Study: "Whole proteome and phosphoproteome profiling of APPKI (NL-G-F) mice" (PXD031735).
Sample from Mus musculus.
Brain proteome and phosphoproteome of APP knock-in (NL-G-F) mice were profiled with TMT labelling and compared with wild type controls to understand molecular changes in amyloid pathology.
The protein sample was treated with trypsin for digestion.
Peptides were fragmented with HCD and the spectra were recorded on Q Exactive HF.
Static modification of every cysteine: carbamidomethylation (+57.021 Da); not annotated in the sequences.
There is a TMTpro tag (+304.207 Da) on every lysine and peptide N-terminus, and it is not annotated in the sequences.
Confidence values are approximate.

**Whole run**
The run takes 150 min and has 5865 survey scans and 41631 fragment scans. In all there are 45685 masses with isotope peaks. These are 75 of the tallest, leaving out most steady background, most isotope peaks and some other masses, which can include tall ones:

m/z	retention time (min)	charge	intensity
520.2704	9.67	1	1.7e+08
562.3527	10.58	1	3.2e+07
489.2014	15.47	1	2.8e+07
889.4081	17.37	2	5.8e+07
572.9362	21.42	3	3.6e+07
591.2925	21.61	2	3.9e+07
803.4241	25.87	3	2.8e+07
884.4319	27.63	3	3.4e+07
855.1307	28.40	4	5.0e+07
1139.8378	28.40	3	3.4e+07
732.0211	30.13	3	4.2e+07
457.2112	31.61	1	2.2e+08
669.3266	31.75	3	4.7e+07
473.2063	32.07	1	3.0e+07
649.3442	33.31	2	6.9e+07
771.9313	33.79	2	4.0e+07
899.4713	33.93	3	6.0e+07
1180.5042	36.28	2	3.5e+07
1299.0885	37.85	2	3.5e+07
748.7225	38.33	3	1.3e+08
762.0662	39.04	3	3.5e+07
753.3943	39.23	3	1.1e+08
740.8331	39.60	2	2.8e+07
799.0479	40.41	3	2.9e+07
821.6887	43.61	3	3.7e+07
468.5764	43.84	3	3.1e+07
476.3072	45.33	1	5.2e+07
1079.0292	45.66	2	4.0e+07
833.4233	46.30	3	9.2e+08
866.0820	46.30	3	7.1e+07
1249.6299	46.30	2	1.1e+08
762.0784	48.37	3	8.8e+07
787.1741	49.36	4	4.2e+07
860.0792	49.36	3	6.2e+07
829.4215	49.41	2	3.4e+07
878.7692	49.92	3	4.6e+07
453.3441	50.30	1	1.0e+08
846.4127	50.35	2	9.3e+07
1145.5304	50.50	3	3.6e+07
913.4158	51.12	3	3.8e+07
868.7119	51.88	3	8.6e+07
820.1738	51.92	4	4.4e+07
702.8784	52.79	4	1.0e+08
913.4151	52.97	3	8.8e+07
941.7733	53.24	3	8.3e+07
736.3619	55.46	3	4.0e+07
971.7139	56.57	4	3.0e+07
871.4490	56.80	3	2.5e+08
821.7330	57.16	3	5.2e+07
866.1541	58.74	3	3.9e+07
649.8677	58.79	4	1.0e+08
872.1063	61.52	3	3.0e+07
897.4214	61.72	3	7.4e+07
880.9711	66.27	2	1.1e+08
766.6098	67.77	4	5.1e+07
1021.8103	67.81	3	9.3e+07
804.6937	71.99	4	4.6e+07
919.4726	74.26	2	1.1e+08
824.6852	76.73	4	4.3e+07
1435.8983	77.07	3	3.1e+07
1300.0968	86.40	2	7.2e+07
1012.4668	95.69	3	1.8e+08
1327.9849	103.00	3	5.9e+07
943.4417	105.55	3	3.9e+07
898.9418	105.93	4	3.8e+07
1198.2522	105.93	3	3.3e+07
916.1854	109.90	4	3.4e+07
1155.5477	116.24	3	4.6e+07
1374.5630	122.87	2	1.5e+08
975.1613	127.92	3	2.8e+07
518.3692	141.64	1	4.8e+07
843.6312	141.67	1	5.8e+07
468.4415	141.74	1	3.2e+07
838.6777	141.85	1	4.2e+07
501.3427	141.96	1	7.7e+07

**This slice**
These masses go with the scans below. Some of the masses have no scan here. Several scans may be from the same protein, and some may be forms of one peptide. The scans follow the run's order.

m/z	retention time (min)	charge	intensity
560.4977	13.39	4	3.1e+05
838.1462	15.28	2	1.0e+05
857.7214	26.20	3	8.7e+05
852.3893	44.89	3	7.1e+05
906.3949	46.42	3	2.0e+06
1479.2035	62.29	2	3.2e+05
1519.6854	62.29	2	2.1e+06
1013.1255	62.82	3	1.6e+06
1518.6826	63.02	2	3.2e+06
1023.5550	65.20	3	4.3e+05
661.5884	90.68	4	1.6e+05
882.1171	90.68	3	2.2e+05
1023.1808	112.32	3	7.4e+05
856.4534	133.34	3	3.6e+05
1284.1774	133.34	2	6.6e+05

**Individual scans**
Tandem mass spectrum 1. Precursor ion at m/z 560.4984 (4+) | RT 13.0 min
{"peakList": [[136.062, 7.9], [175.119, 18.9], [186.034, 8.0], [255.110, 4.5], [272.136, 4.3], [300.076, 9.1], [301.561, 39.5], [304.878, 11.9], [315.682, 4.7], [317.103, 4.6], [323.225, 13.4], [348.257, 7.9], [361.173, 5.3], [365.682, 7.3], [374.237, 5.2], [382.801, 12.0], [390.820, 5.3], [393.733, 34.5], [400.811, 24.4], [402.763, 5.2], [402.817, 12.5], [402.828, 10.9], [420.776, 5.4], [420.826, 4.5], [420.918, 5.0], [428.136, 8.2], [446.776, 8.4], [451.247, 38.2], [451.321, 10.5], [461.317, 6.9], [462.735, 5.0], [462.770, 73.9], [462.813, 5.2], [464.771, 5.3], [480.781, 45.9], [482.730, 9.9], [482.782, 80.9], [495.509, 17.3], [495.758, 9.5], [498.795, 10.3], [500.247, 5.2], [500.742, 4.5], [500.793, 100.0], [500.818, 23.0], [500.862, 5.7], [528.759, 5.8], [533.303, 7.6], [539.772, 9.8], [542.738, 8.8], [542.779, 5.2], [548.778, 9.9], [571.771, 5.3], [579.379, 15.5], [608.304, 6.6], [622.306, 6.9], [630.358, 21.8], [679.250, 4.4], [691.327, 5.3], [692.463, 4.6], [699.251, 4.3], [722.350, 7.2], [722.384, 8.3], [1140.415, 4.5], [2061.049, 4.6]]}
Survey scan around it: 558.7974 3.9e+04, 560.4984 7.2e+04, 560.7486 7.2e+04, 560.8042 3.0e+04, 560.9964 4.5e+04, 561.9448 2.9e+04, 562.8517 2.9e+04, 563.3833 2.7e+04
Assignments: 175.119 (y1), 533.303 (y5), 630.358 (y6), 315.682 (y6^2), 393.733 (y7^2), 451.247 (y8^2), 461.317 (b1), 500.247 (y9-NH3^2)
Top hit: RHS(+79.97)SGS(+79.97)M(+15.99)DDRPSISAR (confidence 30%) / RHS(+79.97)S(+79.97)GSM(+15.99)DDRPSISAR (confidence 30%) / RHSS(+79.97)GS(+79.97)M(+15.99)DDRPSISAR (confidence 30%)
The peaks do not settle the modification site.
Source protein: Small G protein signaling modulator 1 (Sgsm1, Q8BPQ7)

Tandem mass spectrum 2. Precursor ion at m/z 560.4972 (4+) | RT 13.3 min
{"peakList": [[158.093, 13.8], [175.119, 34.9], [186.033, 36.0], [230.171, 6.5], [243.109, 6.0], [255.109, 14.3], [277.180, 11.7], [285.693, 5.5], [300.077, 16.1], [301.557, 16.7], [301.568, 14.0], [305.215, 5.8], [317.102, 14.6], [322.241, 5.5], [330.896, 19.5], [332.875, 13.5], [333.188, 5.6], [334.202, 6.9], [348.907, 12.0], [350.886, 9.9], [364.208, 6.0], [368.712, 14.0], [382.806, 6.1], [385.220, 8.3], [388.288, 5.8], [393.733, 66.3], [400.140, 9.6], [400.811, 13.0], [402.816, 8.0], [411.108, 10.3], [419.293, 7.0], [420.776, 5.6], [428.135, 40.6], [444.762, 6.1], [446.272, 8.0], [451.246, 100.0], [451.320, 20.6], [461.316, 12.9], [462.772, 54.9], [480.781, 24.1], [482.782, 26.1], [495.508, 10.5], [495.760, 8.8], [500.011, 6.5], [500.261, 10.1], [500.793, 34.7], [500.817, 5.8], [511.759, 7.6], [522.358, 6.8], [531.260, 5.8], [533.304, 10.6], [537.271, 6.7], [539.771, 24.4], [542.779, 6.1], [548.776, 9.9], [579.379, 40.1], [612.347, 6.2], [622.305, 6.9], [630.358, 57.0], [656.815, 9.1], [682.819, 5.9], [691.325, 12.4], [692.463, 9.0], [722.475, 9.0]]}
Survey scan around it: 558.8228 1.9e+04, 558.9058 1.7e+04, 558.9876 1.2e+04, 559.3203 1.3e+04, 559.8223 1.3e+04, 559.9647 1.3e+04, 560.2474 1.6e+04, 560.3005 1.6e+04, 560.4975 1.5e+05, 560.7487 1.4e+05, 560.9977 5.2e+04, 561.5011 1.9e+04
Assignments: 175.119 (y1), 333.188 (y3), 446.272 (y4), 533.304 (y5), 630.358 (y6), 393.733 (y7^2), 451.246 (y8^2), 461.316 (b1), 158.093 (y1-NH3), 612.347 (y6-H2O), 385.220 (y7-NH3^2), 334.202 (b3-H3PO4^2), 305.215 (intact tag)
Top hit: RHS(+79.97)SGS(+79.97)M(+15.99)DDRPSISAR (confidence 50%) / RHS(+79.97)S(+79.97)GSM(+15.99)DDRPSISAR (confidence 40%) / RHSS(+79.97)GS(+79.97)M(+15.99)DDRPSISAR (confidence 10%)
The peaks do not settle the modification site.
Source protein: Small G protein signaling modulator 1 (Sgsm1, Q8BPQ7)

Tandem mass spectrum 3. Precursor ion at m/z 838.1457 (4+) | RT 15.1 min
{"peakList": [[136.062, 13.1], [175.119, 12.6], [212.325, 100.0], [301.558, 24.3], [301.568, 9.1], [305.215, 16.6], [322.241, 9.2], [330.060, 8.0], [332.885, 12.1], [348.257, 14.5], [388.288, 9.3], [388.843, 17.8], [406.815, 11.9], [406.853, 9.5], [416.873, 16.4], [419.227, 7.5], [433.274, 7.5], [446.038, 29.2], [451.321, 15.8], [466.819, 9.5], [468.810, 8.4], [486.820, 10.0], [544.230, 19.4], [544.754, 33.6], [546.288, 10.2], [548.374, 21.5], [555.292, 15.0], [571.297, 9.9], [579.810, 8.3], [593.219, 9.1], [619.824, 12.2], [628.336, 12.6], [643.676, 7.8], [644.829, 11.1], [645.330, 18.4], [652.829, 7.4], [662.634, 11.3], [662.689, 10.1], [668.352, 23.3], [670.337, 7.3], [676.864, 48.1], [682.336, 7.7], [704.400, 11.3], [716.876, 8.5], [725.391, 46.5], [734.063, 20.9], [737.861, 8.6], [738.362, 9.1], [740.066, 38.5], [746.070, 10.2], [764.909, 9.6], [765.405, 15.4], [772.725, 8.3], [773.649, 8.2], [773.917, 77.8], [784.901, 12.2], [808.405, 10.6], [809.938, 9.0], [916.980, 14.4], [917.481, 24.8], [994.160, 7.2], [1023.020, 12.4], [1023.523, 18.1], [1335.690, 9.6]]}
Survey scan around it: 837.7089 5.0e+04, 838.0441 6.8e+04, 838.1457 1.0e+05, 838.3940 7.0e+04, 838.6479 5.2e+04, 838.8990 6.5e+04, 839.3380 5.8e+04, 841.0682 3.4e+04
Assignments: 175.119 (y1), 808.405 (y7), 579.810 (y10^2), 628.336 (y11^2), 419.227 (y11^3), 676.864 (y12^2), 725.391 (y13^2), 773.917 (y14^2), 916.980 (y17^2), 1023.020 (y19^2), 433.274 (b1), 571.297 (y10-NH3^2), 619.824 (y11-NH3^2), 1335.690 (y12-NH3), 668.352 (y12-NH3^2), 716.876 (y13-NH3^2), 764.909 (y14-H2O^2), 765.405 (y14-NH3^2), 738.362 (b3-H2O), 305.215 (intact tag), 917.481 (y17^2 13C), 1023.523 (y19^2 13C)
Top hit: QRS(+79.97)HSGTS(+79.97)PDNTAPPPPPPRPQPSHSR (confidence 45%) / QRSHS(+79.97)GTS(+79.97)PDNTAPPPPPPRPQPSHSR (confidence 25%) / QRS(+79.97)HS(+79.97)GTSPDNTAPPPPPPRPQPSHSR (confidence 5%) / QRSHSGT(+79.97)S(+79.97)PDNTAPPPPPPRPQPSHSR (confidence 5%) / none of these (confidence 20%)
The peaks do not settle the modification site.
Source protein: RalBP1-associated Eps domain-containing protein 1 (Reps1, O54916)

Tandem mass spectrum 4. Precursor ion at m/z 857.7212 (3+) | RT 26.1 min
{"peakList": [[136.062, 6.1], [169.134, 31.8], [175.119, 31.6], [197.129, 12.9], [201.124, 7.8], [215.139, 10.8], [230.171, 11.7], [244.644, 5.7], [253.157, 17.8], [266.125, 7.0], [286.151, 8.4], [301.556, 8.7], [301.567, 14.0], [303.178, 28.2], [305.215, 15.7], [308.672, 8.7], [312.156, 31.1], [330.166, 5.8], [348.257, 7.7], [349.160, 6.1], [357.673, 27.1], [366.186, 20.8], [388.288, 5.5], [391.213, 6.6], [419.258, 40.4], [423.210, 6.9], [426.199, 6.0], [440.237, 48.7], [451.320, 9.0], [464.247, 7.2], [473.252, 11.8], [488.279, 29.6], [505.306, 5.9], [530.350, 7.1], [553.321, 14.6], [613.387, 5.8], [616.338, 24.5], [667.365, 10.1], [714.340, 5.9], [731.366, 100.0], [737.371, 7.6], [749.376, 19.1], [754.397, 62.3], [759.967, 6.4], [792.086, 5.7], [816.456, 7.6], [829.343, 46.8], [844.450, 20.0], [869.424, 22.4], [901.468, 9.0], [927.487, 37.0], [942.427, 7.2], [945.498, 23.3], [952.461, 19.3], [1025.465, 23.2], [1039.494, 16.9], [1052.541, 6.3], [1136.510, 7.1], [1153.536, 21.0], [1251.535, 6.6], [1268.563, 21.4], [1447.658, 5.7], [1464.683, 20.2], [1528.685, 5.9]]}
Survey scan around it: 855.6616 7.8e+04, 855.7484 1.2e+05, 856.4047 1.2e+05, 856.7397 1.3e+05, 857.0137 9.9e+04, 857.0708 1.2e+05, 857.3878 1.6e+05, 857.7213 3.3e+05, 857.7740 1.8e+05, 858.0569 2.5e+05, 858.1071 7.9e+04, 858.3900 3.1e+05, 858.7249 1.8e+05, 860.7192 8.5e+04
Assignments: 175.119 (y1), 303.178 (y2), 440.237 (y3), 553.321 (y4), 667.365 (y5), 754.397 (y6), 869.424 (y7), 1528.685 (y13), 419.258 (b1), 829.343 (b4), 942.427 (b5), 286.151 (y2-NH3), 423.210 (y3-NH3), 737.371 (y6-NH3), 952.461 (y8-CH4SO), 1039.494 (y9-CH4SO), 1153.536 (y10-CH4SO), 1268.563 (y11-CH4SO), 1464.683 (y13-CH4SO), 488.279 (b2-H3PO4), 616.338 (b3-H3PO4), 731.366 (b4-H3PO4), 844.450 (b5-H3PO4), 945.498 (b6-H3PO4), 1025.465 (b6-H2O), 169.134 (internal PV-CO), 197.129 (internal PV), 215.139 (internal IT), 266.125 (internal HQ), 312.156 (internal PVD), 330.166 (internal DIT), 426.199 (internal PVDN), 305.215 (intact tag)
Top hit: NS(+79.97)QDITPVDNSM(+15.99)DSNIHQR (confidence 99%)
Source protein: Neogenin (Neo1, P97798)

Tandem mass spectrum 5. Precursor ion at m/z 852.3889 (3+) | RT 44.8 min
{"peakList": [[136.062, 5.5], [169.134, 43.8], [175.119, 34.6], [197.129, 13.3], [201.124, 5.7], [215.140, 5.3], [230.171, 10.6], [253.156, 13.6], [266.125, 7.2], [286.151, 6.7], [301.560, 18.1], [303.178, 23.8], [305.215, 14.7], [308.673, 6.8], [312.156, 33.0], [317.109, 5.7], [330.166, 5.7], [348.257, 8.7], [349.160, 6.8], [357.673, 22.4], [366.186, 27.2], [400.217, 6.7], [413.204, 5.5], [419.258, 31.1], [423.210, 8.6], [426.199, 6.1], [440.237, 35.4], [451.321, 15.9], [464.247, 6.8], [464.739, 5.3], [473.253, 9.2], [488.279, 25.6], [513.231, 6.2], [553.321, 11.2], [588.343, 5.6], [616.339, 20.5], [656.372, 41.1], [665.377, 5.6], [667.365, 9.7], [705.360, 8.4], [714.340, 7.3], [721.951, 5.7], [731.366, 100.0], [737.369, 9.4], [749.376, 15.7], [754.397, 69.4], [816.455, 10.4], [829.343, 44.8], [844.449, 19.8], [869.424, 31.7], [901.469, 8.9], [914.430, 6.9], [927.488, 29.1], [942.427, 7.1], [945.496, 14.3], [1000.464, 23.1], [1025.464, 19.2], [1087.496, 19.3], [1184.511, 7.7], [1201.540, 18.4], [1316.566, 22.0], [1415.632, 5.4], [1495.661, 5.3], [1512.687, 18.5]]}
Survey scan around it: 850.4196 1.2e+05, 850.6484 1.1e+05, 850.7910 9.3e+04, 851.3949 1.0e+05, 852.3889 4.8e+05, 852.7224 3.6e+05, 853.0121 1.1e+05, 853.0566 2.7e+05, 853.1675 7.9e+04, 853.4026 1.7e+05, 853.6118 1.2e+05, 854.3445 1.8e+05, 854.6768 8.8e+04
Relative to scan 4, the neutral mass is about 16.00 Da lighter. The peaks in common include that scan's b5, y1, y2, y3, y4, y5, y6 and y7. Shifted by that mass: scan 4's y13 to 1512.687.
Assignments: 175.119 (y1), 303.178 (y2), 440.237 (y3), 553.321 (y4), 667.365 (y5), 754.397 (y6), 869.424 (y7), 1000.464 (y8), 1087.496 (y9), 1201.540 (y10), 1316.566 (y11), 1415.632 (y12), 1512.687 (y13), 419.258 (b1), 829.343 (b4), 942.427 (b5), 286.151 (y2-NH3), 423.210 (y3-NH3), 737.369 (y6-NH3), 1184.511 (y10-NH3), 1495.661 (y13-NH3), 488.279 (b2-H3PO4), 616.339 (b3-H3PO4), 731.366 (b4-H3PO4), 844.449 (b5-H3PO4), 945.496 (b6-H3PO4), 1025.464 (b6-H2O), 914.430 (a5), 169.134 (internal PV-CO), 197.129 (internal PV), 215.140 (internal IT), 266.125 (internal HQ), 312.156 (internal PVD), 317.109 (internal DNS), 330.166 (internal DIT), 413.204 (internal TPVD), 426.199 (internal PVDN), 513.231 (internal PVDNS), 305.215 (intact tag)
Top hit: NS(+79.97)QDITPVDNSMDSNIHQR (confidence 99%)
Source protein: Neogenin (Neo1, P97798)

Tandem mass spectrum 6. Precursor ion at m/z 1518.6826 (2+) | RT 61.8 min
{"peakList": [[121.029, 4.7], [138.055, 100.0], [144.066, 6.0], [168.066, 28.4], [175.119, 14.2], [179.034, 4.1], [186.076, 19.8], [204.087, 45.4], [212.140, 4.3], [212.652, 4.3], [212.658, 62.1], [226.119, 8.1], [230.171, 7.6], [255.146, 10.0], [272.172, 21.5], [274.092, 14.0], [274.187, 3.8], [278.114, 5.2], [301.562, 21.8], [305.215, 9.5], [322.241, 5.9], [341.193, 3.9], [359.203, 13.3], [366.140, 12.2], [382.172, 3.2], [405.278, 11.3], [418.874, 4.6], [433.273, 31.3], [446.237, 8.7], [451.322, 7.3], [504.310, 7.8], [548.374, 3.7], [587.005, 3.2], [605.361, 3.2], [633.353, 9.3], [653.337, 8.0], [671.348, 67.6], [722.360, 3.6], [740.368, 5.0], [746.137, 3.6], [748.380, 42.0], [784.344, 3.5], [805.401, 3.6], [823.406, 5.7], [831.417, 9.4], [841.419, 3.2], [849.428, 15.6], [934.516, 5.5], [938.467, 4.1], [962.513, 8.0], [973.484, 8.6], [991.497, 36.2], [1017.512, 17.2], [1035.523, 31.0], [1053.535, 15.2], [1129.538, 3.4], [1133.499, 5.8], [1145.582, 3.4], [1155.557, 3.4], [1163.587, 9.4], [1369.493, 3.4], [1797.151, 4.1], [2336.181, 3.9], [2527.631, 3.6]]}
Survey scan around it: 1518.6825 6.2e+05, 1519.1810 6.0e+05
Assignments: 175.119 (y1), 272.172 (y2), 359.203 (y3), 446.237 (y4), 671.348 (y6), 1133.499 (y10), 433.273 (b1), 504.310 (b2), 633.353 (b3), 748.380 (b4), 849.428 (b5), 962.513 (b6), 1163.587 (b8), 255.146 (y2-NH3), 341.193 (y3-H2O), 653.337 (y6-H2O), 740.368 (y7-H3PO4), 841.419 (y8-H3PO4), 938.467 (y9-H3PO4), 1035.523 (y10-H3PO4), 831.417 (b5-H2O), 1145.582 (b8-H2O), 405.278 (a1), 605.361 (a3), 934.516 (a6), 226.119 (internal PQ), 305.215 (intact tag)
Top hit: QAEDTISNASSQLSS(+79.97)PPTS(+79.97)PQSSPR (confidence 50%) / QAEDTISNAS(+79.97)SQLSSPPTS(+79.97)PQSSPR (confidence 20%) / QAEDTISNASS(+79.97)QLSSPPTS(+79.97)PQSSPR (confidence 15%) / QAEDTISNASSQLS(+79.97)SPPTS(+79.97)PQSSPR (confidence 10%)
The peaks do not settle the modification site.
Source protein: Rap guanine nucleotide exchange factor 2 (Rapgef2, Q8CHG7)

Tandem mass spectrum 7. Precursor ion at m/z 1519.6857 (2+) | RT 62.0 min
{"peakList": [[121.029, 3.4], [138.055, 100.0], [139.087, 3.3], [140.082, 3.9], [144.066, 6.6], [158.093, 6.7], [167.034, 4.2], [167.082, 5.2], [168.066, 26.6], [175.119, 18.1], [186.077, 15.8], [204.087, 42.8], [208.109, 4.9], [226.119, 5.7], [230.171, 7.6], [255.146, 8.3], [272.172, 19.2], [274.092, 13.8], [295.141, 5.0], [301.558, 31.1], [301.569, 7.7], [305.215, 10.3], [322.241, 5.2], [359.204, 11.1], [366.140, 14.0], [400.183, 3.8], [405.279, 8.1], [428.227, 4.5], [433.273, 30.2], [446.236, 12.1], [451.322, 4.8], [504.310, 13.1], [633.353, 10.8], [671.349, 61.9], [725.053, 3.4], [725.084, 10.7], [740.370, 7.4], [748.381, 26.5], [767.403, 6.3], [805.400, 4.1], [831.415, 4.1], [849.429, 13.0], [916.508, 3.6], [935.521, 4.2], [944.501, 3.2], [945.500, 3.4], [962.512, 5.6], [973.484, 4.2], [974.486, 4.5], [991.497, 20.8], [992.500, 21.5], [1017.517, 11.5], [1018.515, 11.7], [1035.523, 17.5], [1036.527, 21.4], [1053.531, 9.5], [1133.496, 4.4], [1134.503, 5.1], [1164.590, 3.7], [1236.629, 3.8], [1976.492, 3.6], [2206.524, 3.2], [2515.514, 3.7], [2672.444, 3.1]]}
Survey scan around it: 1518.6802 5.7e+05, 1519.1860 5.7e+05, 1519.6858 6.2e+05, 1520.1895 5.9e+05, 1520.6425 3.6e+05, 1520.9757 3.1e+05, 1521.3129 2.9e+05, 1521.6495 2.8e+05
Assignments: 175.119 (y1), 272.172 (y2), 359.204 (y3), 446.236 (y4), 671.349 (y6), 1133.496 (y10), 433.273 (b1), 504.310 (b2), 633.353 (b3), 748.381 (b4), 849.429 (b5), 962.512 (b6), 158.093 (y1-NH3), 255.146 (y2-NH3), 428.227 (y4-H2O), 740.370 (y7-H3PO4), 1035.523 (y10-H3PO4), 831.415 (b5-H2O), 944.501 (b6-H2O), 405.279 (a1), 400.183 (internal PQSS), 305.215 (intact tag), 945.500 (b6-H2O 13C), 1036.527 (y10-H3PO4 13C), 1134.503 (y10 13C)
Top hit: QAEDTISNASSQLSS(+79.97)PPTS(+79.97)PQSSPR isolated at M+2 (confidence 45%) / QAEDTIS(+79.97)NASSQLSSPPTS(+79.97)PQSSPR isolated at M+2 (confidence 25%) / QAEDTISNAS(+79.97)SQLSSPPTS(+79.97)PQSSPR isolated at M+2 (confidence 10%) / QAEDTISNASS(+79.97)QLSSPPTS(+79.97)PQSSPR isolated at M+2 (confidence 10%)
The peaks do not settle the modification site.
Source protein: Rap guanine nucleotide exchange factor 2 (Rapgef2, Q8CHG7)

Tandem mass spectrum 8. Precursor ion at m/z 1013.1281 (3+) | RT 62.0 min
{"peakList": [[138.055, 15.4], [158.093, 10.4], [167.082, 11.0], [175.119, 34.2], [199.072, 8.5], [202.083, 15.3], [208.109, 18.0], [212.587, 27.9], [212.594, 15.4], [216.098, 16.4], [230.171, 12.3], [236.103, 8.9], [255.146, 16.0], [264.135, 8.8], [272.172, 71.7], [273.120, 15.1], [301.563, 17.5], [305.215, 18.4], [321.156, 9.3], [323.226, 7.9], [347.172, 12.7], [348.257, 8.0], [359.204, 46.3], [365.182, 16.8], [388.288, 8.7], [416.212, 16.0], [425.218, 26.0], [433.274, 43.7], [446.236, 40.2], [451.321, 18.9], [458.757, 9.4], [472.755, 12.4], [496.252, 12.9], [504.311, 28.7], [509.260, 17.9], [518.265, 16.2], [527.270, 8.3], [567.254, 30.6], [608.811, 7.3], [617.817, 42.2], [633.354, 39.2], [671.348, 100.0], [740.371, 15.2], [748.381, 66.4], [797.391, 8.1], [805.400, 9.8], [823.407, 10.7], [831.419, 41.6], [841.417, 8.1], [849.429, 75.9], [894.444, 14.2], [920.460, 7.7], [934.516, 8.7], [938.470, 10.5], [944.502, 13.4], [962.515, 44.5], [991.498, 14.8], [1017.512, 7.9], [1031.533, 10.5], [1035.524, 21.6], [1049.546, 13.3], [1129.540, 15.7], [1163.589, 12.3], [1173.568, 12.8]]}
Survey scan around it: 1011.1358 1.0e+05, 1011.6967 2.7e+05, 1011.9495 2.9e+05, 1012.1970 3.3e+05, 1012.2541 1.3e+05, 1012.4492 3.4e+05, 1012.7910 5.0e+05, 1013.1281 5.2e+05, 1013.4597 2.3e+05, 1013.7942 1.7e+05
Assignments: 175.119 (y1), 272.172 (y2), 359.204 (y3), 446.236 (y4), 671.348 (y6), 567.254 (y10^2), 433.274 (b1), 504.311 (b2), 633.354 (b3), 748.381 (b4), 849.429 (b5), 962.515 (b6), 1049.546 (b7), 1163.589 (b8), 158.093 (y1-NH3), 255.146 (y2-NH3), 740.371 (y7-H3PO4), 841.417 (y8-H3PO4), 938.470 (y9-H3PO4), 1035.524 (y10-H3PO4), 518.265 (y10-H3PO4^2), 831.419 (b5-H2O), 944.502 (b6-H2O), 1031.533 (b7-H2O), 934.516 (a6), 202.083 (internal SN), 216.098 (internal SQ), 273.120 (internal SNA), 416.212 (internal TISN), 305.215 (intact tag)
Top hit: QAEDTISNASSQLSS(+79.97)PPTS(+79.97)PQSSPR isolated at M+1 (confidence 70%) / QAEDTISNASSQLS(+79.97)SPPTS(+79.97)PQSSPR isolated at M+1 (confidence 15%)
The peaks do not settle the modification site.
Source protein: Rap guanine nucleotide exchange factor 2 (Rapgef2, Q8CHG7)

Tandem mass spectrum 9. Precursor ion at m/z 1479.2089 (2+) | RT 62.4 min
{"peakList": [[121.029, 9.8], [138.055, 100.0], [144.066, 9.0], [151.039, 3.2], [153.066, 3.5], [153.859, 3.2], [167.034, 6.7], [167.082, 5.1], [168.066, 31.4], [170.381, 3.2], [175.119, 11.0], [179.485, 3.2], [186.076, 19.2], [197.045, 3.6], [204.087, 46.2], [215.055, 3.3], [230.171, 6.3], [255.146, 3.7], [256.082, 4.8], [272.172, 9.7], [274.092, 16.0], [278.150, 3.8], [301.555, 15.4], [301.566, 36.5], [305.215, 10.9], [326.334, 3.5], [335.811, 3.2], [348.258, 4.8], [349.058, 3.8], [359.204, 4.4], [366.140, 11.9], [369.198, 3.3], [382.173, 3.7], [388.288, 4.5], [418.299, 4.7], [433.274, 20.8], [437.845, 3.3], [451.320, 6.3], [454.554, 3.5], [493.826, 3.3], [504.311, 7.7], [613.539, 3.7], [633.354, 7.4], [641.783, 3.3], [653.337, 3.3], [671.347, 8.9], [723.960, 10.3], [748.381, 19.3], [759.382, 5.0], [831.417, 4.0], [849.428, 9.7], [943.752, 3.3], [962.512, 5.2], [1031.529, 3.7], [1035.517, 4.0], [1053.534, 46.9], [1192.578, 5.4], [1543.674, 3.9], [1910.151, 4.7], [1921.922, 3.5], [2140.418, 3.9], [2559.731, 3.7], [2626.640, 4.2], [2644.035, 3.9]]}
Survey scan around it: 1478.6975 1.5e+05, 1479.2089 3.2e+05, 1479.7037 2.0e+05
Assignments: 175.119 (y1), 272.172 (y2), 359.204 (y3), 671.347 (y6), 1053.534 (y10), 433.274 (b1), 504.311 (b2), 633.354 (b3), 748.381 (b4), 849.428 (b5), 962.512 (b6), 255.146 (y2-NH3), 653.337 (y6-H2O), 1035.517 (y10-H2O), 831.417 (b5-H2O), 1031.529 (b7-H2O), 305.215 (intact tag)
Top hit: QAEDTISNASSQLSS(+79.97)PPTSPQSSPR isolated at M+1 (confidence 65%) / QAEDTIS(+79.97)NASSQLSSPPTSPQSSPR isolated at M+1 (confidence 5%) / QAEDTISNASS(+79.97)QLSSPPTSPQSSPR isolated at M+1 (confidence 5%) / none of these (confidence 25%)
The peaks do not settle the modification site.
Source protein: Rap guanine nucleotide exchange factor 2 (Rapgef2, Q8CHG7), if the peptide is right

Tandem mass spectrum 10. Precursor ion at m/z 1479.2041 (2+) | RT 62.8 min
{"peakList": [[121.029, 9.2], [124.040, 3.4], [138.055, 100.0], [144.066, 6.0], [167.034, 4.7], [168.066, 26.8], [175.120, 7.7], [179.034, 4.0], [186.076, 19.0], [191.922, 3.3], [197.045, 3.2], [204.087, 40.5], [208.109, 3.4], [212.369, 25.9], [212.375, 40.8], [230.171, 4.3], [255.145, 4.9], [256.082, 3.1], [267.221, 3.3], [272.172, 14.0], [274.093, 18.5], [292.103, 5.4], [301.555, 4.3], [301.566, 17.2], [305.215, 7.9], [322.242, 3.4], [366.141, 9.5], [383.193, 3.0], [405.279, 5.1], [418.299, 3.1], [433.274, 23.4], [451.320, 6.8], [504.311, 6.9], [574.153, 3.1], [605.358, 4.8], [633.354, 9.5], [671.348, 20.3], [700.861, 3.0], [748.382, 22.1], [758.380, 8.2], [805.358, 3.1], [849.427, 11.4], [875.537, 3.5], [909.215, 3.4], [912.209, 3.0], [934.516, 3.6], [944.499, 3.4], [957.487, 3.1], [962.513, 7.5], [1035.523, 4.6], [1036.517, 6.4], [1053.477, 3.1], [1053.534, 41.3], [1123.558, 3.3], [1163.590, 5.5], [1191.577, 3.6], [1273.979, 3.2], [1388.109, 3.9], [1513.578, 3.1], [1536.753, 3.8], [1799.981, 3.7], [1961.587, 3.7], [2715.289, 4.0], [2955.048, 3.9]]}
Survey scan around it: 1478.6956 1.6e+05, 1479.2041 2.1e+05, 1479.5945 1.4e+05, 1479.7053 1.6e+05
Assignments: 175.120 (y1), 272.172 (y2), 671.348 (y6), 758.380 (y7), 1053.534 (y10), 433.274 (b1), 504.311 (b2), 633.354 (b3), 748.382 (b4), 849.427 (b5), 962.513 (b6), 1163.590 (b8), 1536.753 (b12), 255.145 (y2-NH3), 1035.523 (y10-H2O), 1036.517 (y10-NH3), 944.499 (b6-H2O), 405.279 (a1), 605.358 (a3), 934.516 (a6), 383.193 (internal PPTS), 305.215 (intact tag)
Top hit: QAEDTISNASSQLSS(+79.97)PPTSPQSSPR isolated at M+1 (confidence 85%) / QAEDTISNASSQLS(+79.97)SPPTSPQSSPR isolated at M+1 (confidence 10%)
The peaks do not settle the modification site.
Source protein: Rap guanine nucleotide exchange factor 2 (Rapgef2, Q8CHG7)

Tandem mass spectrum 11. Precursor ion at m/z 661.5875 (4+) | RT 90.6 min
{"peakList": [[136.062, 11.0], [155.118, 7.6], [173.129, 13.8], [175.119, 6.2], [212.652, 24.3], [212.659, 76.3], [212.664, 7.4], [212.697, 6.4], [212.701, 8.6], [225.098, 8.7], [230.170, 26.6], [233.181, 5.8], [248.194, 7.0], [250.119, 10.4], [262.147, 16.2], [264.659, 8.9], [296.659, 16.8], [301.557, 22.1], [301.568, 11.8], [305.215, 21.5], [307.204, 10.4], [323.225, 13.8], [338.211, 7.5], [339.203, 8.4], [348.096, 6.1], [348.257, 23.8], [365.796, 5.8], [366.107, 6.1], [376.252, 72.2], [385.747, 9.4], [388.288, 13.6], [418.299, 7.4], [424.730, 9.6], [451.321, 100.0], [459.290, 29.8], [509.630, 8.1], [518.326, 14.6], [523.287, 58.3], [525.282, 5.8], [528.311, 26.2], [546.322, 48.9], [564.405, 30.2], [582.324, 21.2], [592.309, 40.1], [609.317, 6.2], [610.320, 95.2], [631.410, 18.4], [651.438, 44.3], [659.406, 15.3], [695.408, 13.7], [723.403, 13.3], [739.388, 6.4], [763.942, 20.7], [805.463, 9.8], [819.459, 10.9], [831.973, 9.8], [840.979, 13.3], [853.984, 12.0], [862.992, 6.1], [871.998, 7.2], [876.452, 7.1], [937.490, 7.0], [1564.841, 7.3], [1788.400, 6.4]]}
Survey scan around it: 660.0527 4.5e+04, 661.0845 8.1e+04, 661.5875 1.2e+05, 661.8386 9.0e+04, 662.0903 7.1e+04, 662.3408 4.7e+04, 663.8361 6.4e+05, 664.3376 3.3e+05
Assignments: 451.321 (y1), 564.405 (y2), 651.438 (y3), 376.252 (b1), 523.287 (b2), 610.320 (b3), 723.403 (b4), 385.747 (y4-H2O^2), 459.290 (b2-CH4SO), 546.322 (b3-CH4SO), 592.309 (b3-H2O), 659.406 (b4-CH4SO), 348.257 (a1), 582.324 (a3), 695.408 (a4), 225.098 (internal HS), 348.096 (internal PTS(+79.97)-H2O), 366.107 (internal PTS(+79.97)), 305.215 (intact tag)
Top hit: AM(+15.99)SIPTS(+79.97)PTRVS(+79.97)FHSIK (confidence 35%) / AM(+15.99)SIPT(+79.97)S(+79.97)PTRVSFHSIK (confidence 20%) / AM(+15.99)SIPTS(+79.97)PT(+79.97)RVSFHSIK (confidence 15%) / AM(+15.99)SIPTSPT(+79.97)RVS(+79.97)FHSIK (confidence 5%) / none of these (confidence 25%)
The peaks do not settle the modification site.
Source protein: Corticotropin-releasing factor receptor 1 (Crhr1, P35347), if the peptide is right

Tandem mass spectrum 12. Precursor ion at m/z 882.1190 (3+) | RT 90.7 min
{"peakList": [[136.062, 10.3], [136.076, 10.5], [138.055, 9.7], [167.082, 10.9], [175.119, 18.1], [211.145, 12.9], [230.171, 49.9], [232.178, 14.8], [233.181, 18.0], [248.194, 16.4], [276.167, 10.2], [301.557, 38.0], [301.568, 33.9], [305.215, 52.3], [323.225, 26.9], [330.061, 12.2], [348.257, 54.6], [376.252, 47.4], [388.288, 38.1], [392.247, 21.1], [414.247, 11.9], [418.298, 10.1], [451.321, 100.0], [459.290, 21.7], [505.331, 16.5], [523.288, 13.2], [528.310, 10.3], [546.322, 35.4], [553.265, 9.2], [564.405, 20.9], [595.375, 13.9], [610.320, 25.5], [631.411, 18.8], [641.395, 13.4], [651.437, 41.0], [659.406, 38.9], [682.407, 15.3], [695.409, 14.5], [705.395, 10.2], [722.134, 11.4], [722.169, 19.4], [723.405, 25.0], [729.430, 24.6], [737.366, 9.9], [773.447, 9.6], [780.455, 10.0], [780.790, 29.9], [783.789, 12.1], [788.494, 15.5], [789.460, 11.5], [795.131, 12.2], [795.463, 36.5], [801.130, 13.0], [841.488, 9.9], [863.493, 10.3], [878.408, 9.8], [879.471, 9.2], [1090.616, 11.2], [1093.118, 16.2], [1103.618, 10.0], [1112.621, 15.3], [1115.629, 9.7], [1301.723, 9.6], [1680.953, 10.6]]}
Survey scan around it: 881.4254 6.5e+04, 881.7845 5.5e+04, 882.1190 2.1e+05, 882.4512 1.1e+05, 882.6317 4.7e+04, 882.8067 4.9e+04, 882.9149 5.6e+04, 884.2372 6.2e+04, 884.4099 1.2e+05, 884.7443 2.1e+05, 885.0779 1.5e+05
Assignments: 451.321 (y1), 564.405 (y2), 651.437 (y3), 788.494 (y4), 376.252 (b1), 523.288 (b2), 610.320 (b3), 723.405 (b4), 729.430 (y10-H3PO4^2), 459.290 (b2-CH4SO), 546.322 (b3-CH4SO), 659.406 (b4-CH4SO), 705.395 (b4-H2O), 348.257 (a1), 695.409 (a4), 305.215 (intact tag)
Top hit: AM(+15.99)SIPTS(+79.97)PTRVS(+79.97)FHSIK isolated at M+1 (confidence 40%) / AM(+15.99)SIPTS(+79.97)PT(+79.97)RVSFHSIK isolated at M+1 (confidence 35%) / AM(+15.99)SIPT(+79.97)SPTRVS(+79.97)FHSIK isolated at M+1 (confidence 5%) / AM(+15.99)SIPT(+79.97)SPT(+79.97)RVSFHSIK isolated at M+1 (confidence 5%)
The peaks do not settle the modification site.
Source protein: Corticotropin-releasing factor receptor 1 (Crhr1, P35347)

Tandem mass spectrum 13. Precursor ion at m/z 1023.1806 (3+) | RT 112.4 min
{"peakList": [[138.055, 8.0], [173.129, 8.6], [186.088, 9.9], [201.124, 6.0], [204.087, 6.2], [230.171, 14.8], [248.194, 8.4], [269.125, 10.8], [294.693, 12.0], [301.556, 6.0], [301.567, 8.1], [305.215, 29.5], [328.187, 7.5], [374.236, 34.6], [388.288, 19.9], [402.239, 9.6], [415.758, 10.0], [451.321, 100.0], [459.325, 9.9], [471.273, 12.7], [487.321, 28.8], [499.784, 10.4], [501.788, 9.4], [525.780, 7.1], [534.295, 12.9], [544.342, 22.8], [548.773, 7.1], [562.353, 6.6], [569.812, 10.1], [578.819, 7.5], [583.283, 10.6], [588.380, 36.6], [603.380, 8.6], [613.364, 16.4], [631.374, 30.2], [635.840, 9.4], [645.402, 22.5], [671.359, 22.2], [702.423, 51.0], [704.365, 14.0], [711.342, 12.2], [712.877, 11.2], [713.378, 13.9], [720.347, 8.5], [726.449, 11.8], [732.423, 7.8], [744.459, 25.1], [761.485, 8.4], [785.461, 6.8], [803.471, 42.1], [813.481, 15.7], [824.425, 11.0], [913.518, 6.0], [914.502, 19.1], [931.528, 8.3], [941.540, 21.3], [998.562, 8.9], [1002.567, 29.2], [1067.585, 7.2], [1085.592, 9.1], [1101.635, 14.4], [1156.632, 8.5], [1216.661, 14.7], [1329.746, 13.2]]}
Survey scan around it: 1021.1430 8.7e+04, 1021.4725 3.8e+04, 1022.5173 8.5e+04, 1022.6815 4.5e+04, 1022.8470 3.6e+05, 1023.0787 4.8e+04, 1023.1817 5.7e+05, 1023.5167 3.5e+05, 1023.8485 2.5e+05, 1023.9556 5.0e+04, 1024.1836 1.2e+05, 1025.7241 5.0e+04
Assignments: 451.321 (y1), 588.380 (y2), 294.693 (y2^2), 645.402 (y3), 702.423 (y4), 803.471 (y5), 402.239 (y5^2), 931.528 (y6), 1002.567 (y7), 501.788 (y7^2), 1101.635 (y8), 1216.661 (y9), 1329.746 (y10), 785.461 (y5-H2O), 913.518 (y6-H2O), 914.502 (y6-NH3), 487.321 (b2-H3PO4), 544.342 (b3-H3PO4), 631.374 (b4-H3PO4), 711.342 (b4-H2O), 744.459 (b5-H3PO4), 824.425 (b5-H2O), 173.129 (internal SL-CO), 186.088 (internal QG), 201.124 (internal SL), 328.187 (internal VLD), 305.215 (intact tag)
Top hit: S(+79.97)LGSLS(+79.97)QGSANATVLDVAQTGGHK isolated at M+1 (confidence 85%) / S(+79.97)LGSLSQGS(+79.97)ANATVLDVAQTGGHK isolated at M+1 (confidence 10%)
The peaks do not settle the modification site.
Source protein: Rap guanine nucleotide exchange factor 2 (Rapgef2, Q8CHG7)

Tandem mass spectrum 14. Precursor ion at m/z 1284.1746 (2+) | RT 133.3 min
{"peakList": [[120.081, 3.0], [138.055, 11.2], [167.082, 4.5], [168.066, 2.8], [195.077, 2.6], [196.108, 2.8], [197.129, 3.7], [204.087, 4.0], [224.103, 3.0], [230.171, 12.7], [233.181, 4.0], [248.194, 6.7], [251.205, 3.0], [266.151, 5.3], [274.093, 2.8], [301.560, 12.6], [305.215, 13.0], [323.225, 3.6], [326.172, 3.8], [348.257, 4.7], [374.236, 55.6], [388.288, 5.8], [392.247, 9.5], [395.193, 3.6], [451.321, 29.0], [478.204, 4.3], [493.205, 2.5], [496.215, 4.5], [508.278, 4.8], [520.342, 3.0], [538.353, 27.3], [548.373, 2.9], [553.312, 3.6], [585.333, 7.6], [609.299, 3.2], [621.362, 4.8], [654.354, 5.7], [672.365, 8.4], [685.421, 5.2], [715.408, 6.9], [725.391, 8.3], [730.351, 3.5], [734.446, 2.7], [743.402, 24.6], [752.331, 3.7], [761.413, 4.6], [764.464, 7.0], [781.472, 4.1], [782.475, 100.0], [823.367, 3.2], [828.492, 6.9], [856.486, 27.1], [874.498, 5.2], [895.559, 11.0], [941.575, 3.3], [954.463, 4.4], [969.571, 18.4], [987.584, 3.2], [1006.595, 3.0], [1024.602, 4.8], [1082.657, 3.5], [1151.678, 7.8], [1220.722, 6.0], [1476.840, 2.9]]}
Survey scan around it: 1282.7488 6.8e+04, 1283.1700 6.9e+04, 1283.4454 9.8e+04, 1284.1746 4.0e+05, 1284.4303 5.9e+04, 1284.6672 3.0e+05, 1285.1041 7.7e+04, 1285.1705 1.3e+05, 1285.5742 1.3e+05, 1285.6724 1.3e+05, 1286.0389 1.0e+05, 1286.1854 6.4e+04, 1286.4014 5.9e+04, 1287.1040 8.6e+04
Assignments: 451.321 (y1), 538.353 (y2), 685.421 (y3), 782.475 (y4), 895.559 (y5), 1024.602 (y6), 1220.722 (y8), 954.463 (b6), 520.342 (y2-H2O), 764.464 (y4-H2O), 1006.595 (y6-H2O), 585.333 (b3-H3PO4), 672.365 (b4-H3PO4), 752.331 (b4-H2O), 743.402 (b5-H3PO4), 823.367 (b5-H2O), 856.486 (b6-H3PO4), 969.571 (b7-H3PO4), 1082.657 (b8-H3PO4), 197.129 (internal PV), 326.172 (internal PVE), 120.081 (immonium F), 305.215 (intact tag)
Top hit: S(+79.97)PNSAILLS(+79.97)PVEIPFSK (confidence 98%)
Source protein: Syntabulin (Sybu, Q8BHS8)

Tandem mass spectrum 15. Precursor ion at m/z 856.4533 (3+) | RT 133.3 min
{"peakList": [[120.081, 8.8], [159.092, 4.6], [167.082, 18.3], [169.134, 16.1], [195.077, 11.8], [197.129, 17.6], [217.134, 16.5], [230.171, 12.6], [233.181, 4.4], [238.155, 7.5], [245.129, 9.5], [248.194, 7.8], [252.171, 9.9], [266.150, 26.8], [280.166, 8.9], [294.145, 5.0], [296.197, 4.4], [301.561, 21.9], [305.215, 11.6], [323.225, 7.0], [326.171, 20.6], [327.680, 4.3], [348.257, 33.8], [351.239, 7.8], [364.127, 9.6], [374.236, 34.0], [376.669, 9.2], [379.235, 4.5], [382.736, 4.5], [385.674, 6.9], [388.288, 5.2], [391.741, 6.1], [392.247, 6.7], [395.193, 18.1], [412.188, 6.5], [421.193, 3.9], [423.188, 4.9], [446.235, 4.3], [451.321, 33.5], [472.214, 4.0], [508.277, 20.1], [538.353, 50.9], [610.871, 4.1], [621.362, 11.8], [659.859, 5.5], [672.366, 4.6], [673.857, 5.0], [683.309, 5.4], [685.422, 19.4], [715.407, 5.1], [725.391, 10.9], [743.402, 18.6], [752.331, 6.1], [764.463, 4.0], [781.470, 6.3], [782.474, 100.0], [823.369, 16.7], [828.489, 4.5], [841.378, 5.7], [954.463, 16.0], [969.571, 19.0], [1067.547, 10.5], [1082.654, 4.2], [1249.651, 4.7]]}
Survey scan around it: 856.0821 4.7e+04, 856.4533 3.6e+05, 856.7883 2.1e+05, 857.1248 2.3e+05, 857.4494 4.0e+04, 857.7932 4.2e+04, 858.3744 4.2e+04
The same neutral mass as scan 14, in a different charge state and at about the same time. Shared peaks include that scan's b6, y1, y2, y3 and y4.
Assignments: 451.321 (y1), 538.353 (y2), 685.422 (y3), 782.474 (y4), 391.741 (y4^2), 610.871 (y8^2), 472.214 (b1), 683.309 (b3), 841.378 (b5), 954.463 (b6), 1067.547 (b7), 764.463 (y4-H2O), 382.736 (y4-H2O^2), 672.366 (b4-H3PO4), 752.331 (b4-H2O), 743.402 (b5-H3PO4), 823.369 (b5-H2O), 969.571 (b7-H3PO4), 1082.654 (b8-H3PO4), 1249.651 (b9-H3PO4), 169.134 (internal PV-CO), 197.129 (internal PV), 217.134 (internal PF-CO), 245.129 (internal PF), 326.171 (internal PVE), 364.127 (internal S(+79.97)PV), 120.081 (immonium F), 305.215 (intact tag)
Top hit: S(+79.97)PNSAILLS(+79.97)PVEIPFSK (confidence 99%)
Source protein: Syntabulin (Sybu, Q8BHS8)

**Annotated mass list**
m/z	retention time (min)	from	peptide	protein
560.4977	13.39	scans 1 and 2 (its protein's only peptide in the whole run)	RHS(+79.97)SGS(+79.97)M(+15.99)DDRPSISAR (site uncertain)	Sgsm1 (rests on one peptide)
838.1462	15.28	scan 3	QRS(+79.97)HSGTS(+79.97)PDNTAPPPPPPRPQPSHSR (site uncertain)	Reps1
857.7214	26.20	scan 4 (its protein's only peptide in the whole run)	NS(+79.97)QDITPVDNSM(+15.99)DSNIHQR	Neo1 (rests on one peptide)
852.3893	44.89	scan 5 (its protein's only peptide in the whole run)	NS(+79.97)QDITPVDNSMDSNIHQR	Neo1 (rests on one peptide)
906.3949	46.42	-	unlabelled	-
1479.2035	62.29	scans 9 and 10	QAEDTISNASSQLSS(+79.97)PPTSPQSSPR isolated at M+1 (site uncertain)	Rapgef2
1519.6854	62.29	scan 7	QAEDTISNASSQLSS(+79.97)PPTS(+79.97)PQSSPR isolated at M+2 (site uncertain)	Rapgef2
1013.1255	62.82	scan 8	QAEDTISNASSQLSS(+79.97)PPTS(+79.97)PQSSPR isolated at M+1 (site uncertain)	Rapgef2
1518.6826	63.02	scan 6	QAEDTISNASSQLSS(+79.97)PPTS(+79.97)PQSSPR (site uncertain)	Rapgef2
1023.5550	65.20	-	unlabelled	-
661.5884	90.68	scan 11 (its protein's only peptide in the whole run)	AM(+15.99)SIPTS(+79.97)PTRVS(+79.97)FHSIK (only a guess)	Crhr1, if the peptide is right (rests on one peptide)
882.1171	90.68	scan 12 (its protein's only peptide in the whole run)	AM(+15.99)SIPTS(+79.97)PTRVS(+79.97)FHSIK isolated at M+1 (site uncertain)	Crhr1 (rests on one peptide)
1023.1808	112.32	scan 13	S(+79.97)LGSLS(+79.97)QGSANATVLDVAQTGGHK isolated at M+1 (site uncertain)	Rapgef2
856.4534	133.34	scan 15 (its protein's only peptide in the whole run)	S(+79.97)PNSAILLS(+79.97)PVEIPFSK	Sybu (rests on one peptide)
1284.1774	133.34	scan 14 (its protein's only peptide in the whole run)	S(+79.97)PNSAILLS(+79.97)PVEIPFSK	Sybu (rests on one peptide)

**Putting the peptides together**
- Scans 6, 7, 8, 10 and 13: 2 peptides of Rap guanine nucleotide exchange factor 2 (Rapgef2, Q8CHG7). These scans cover residues 930-953 and 1101-1125 of its 1496 residues. Scan 9 may belong here too.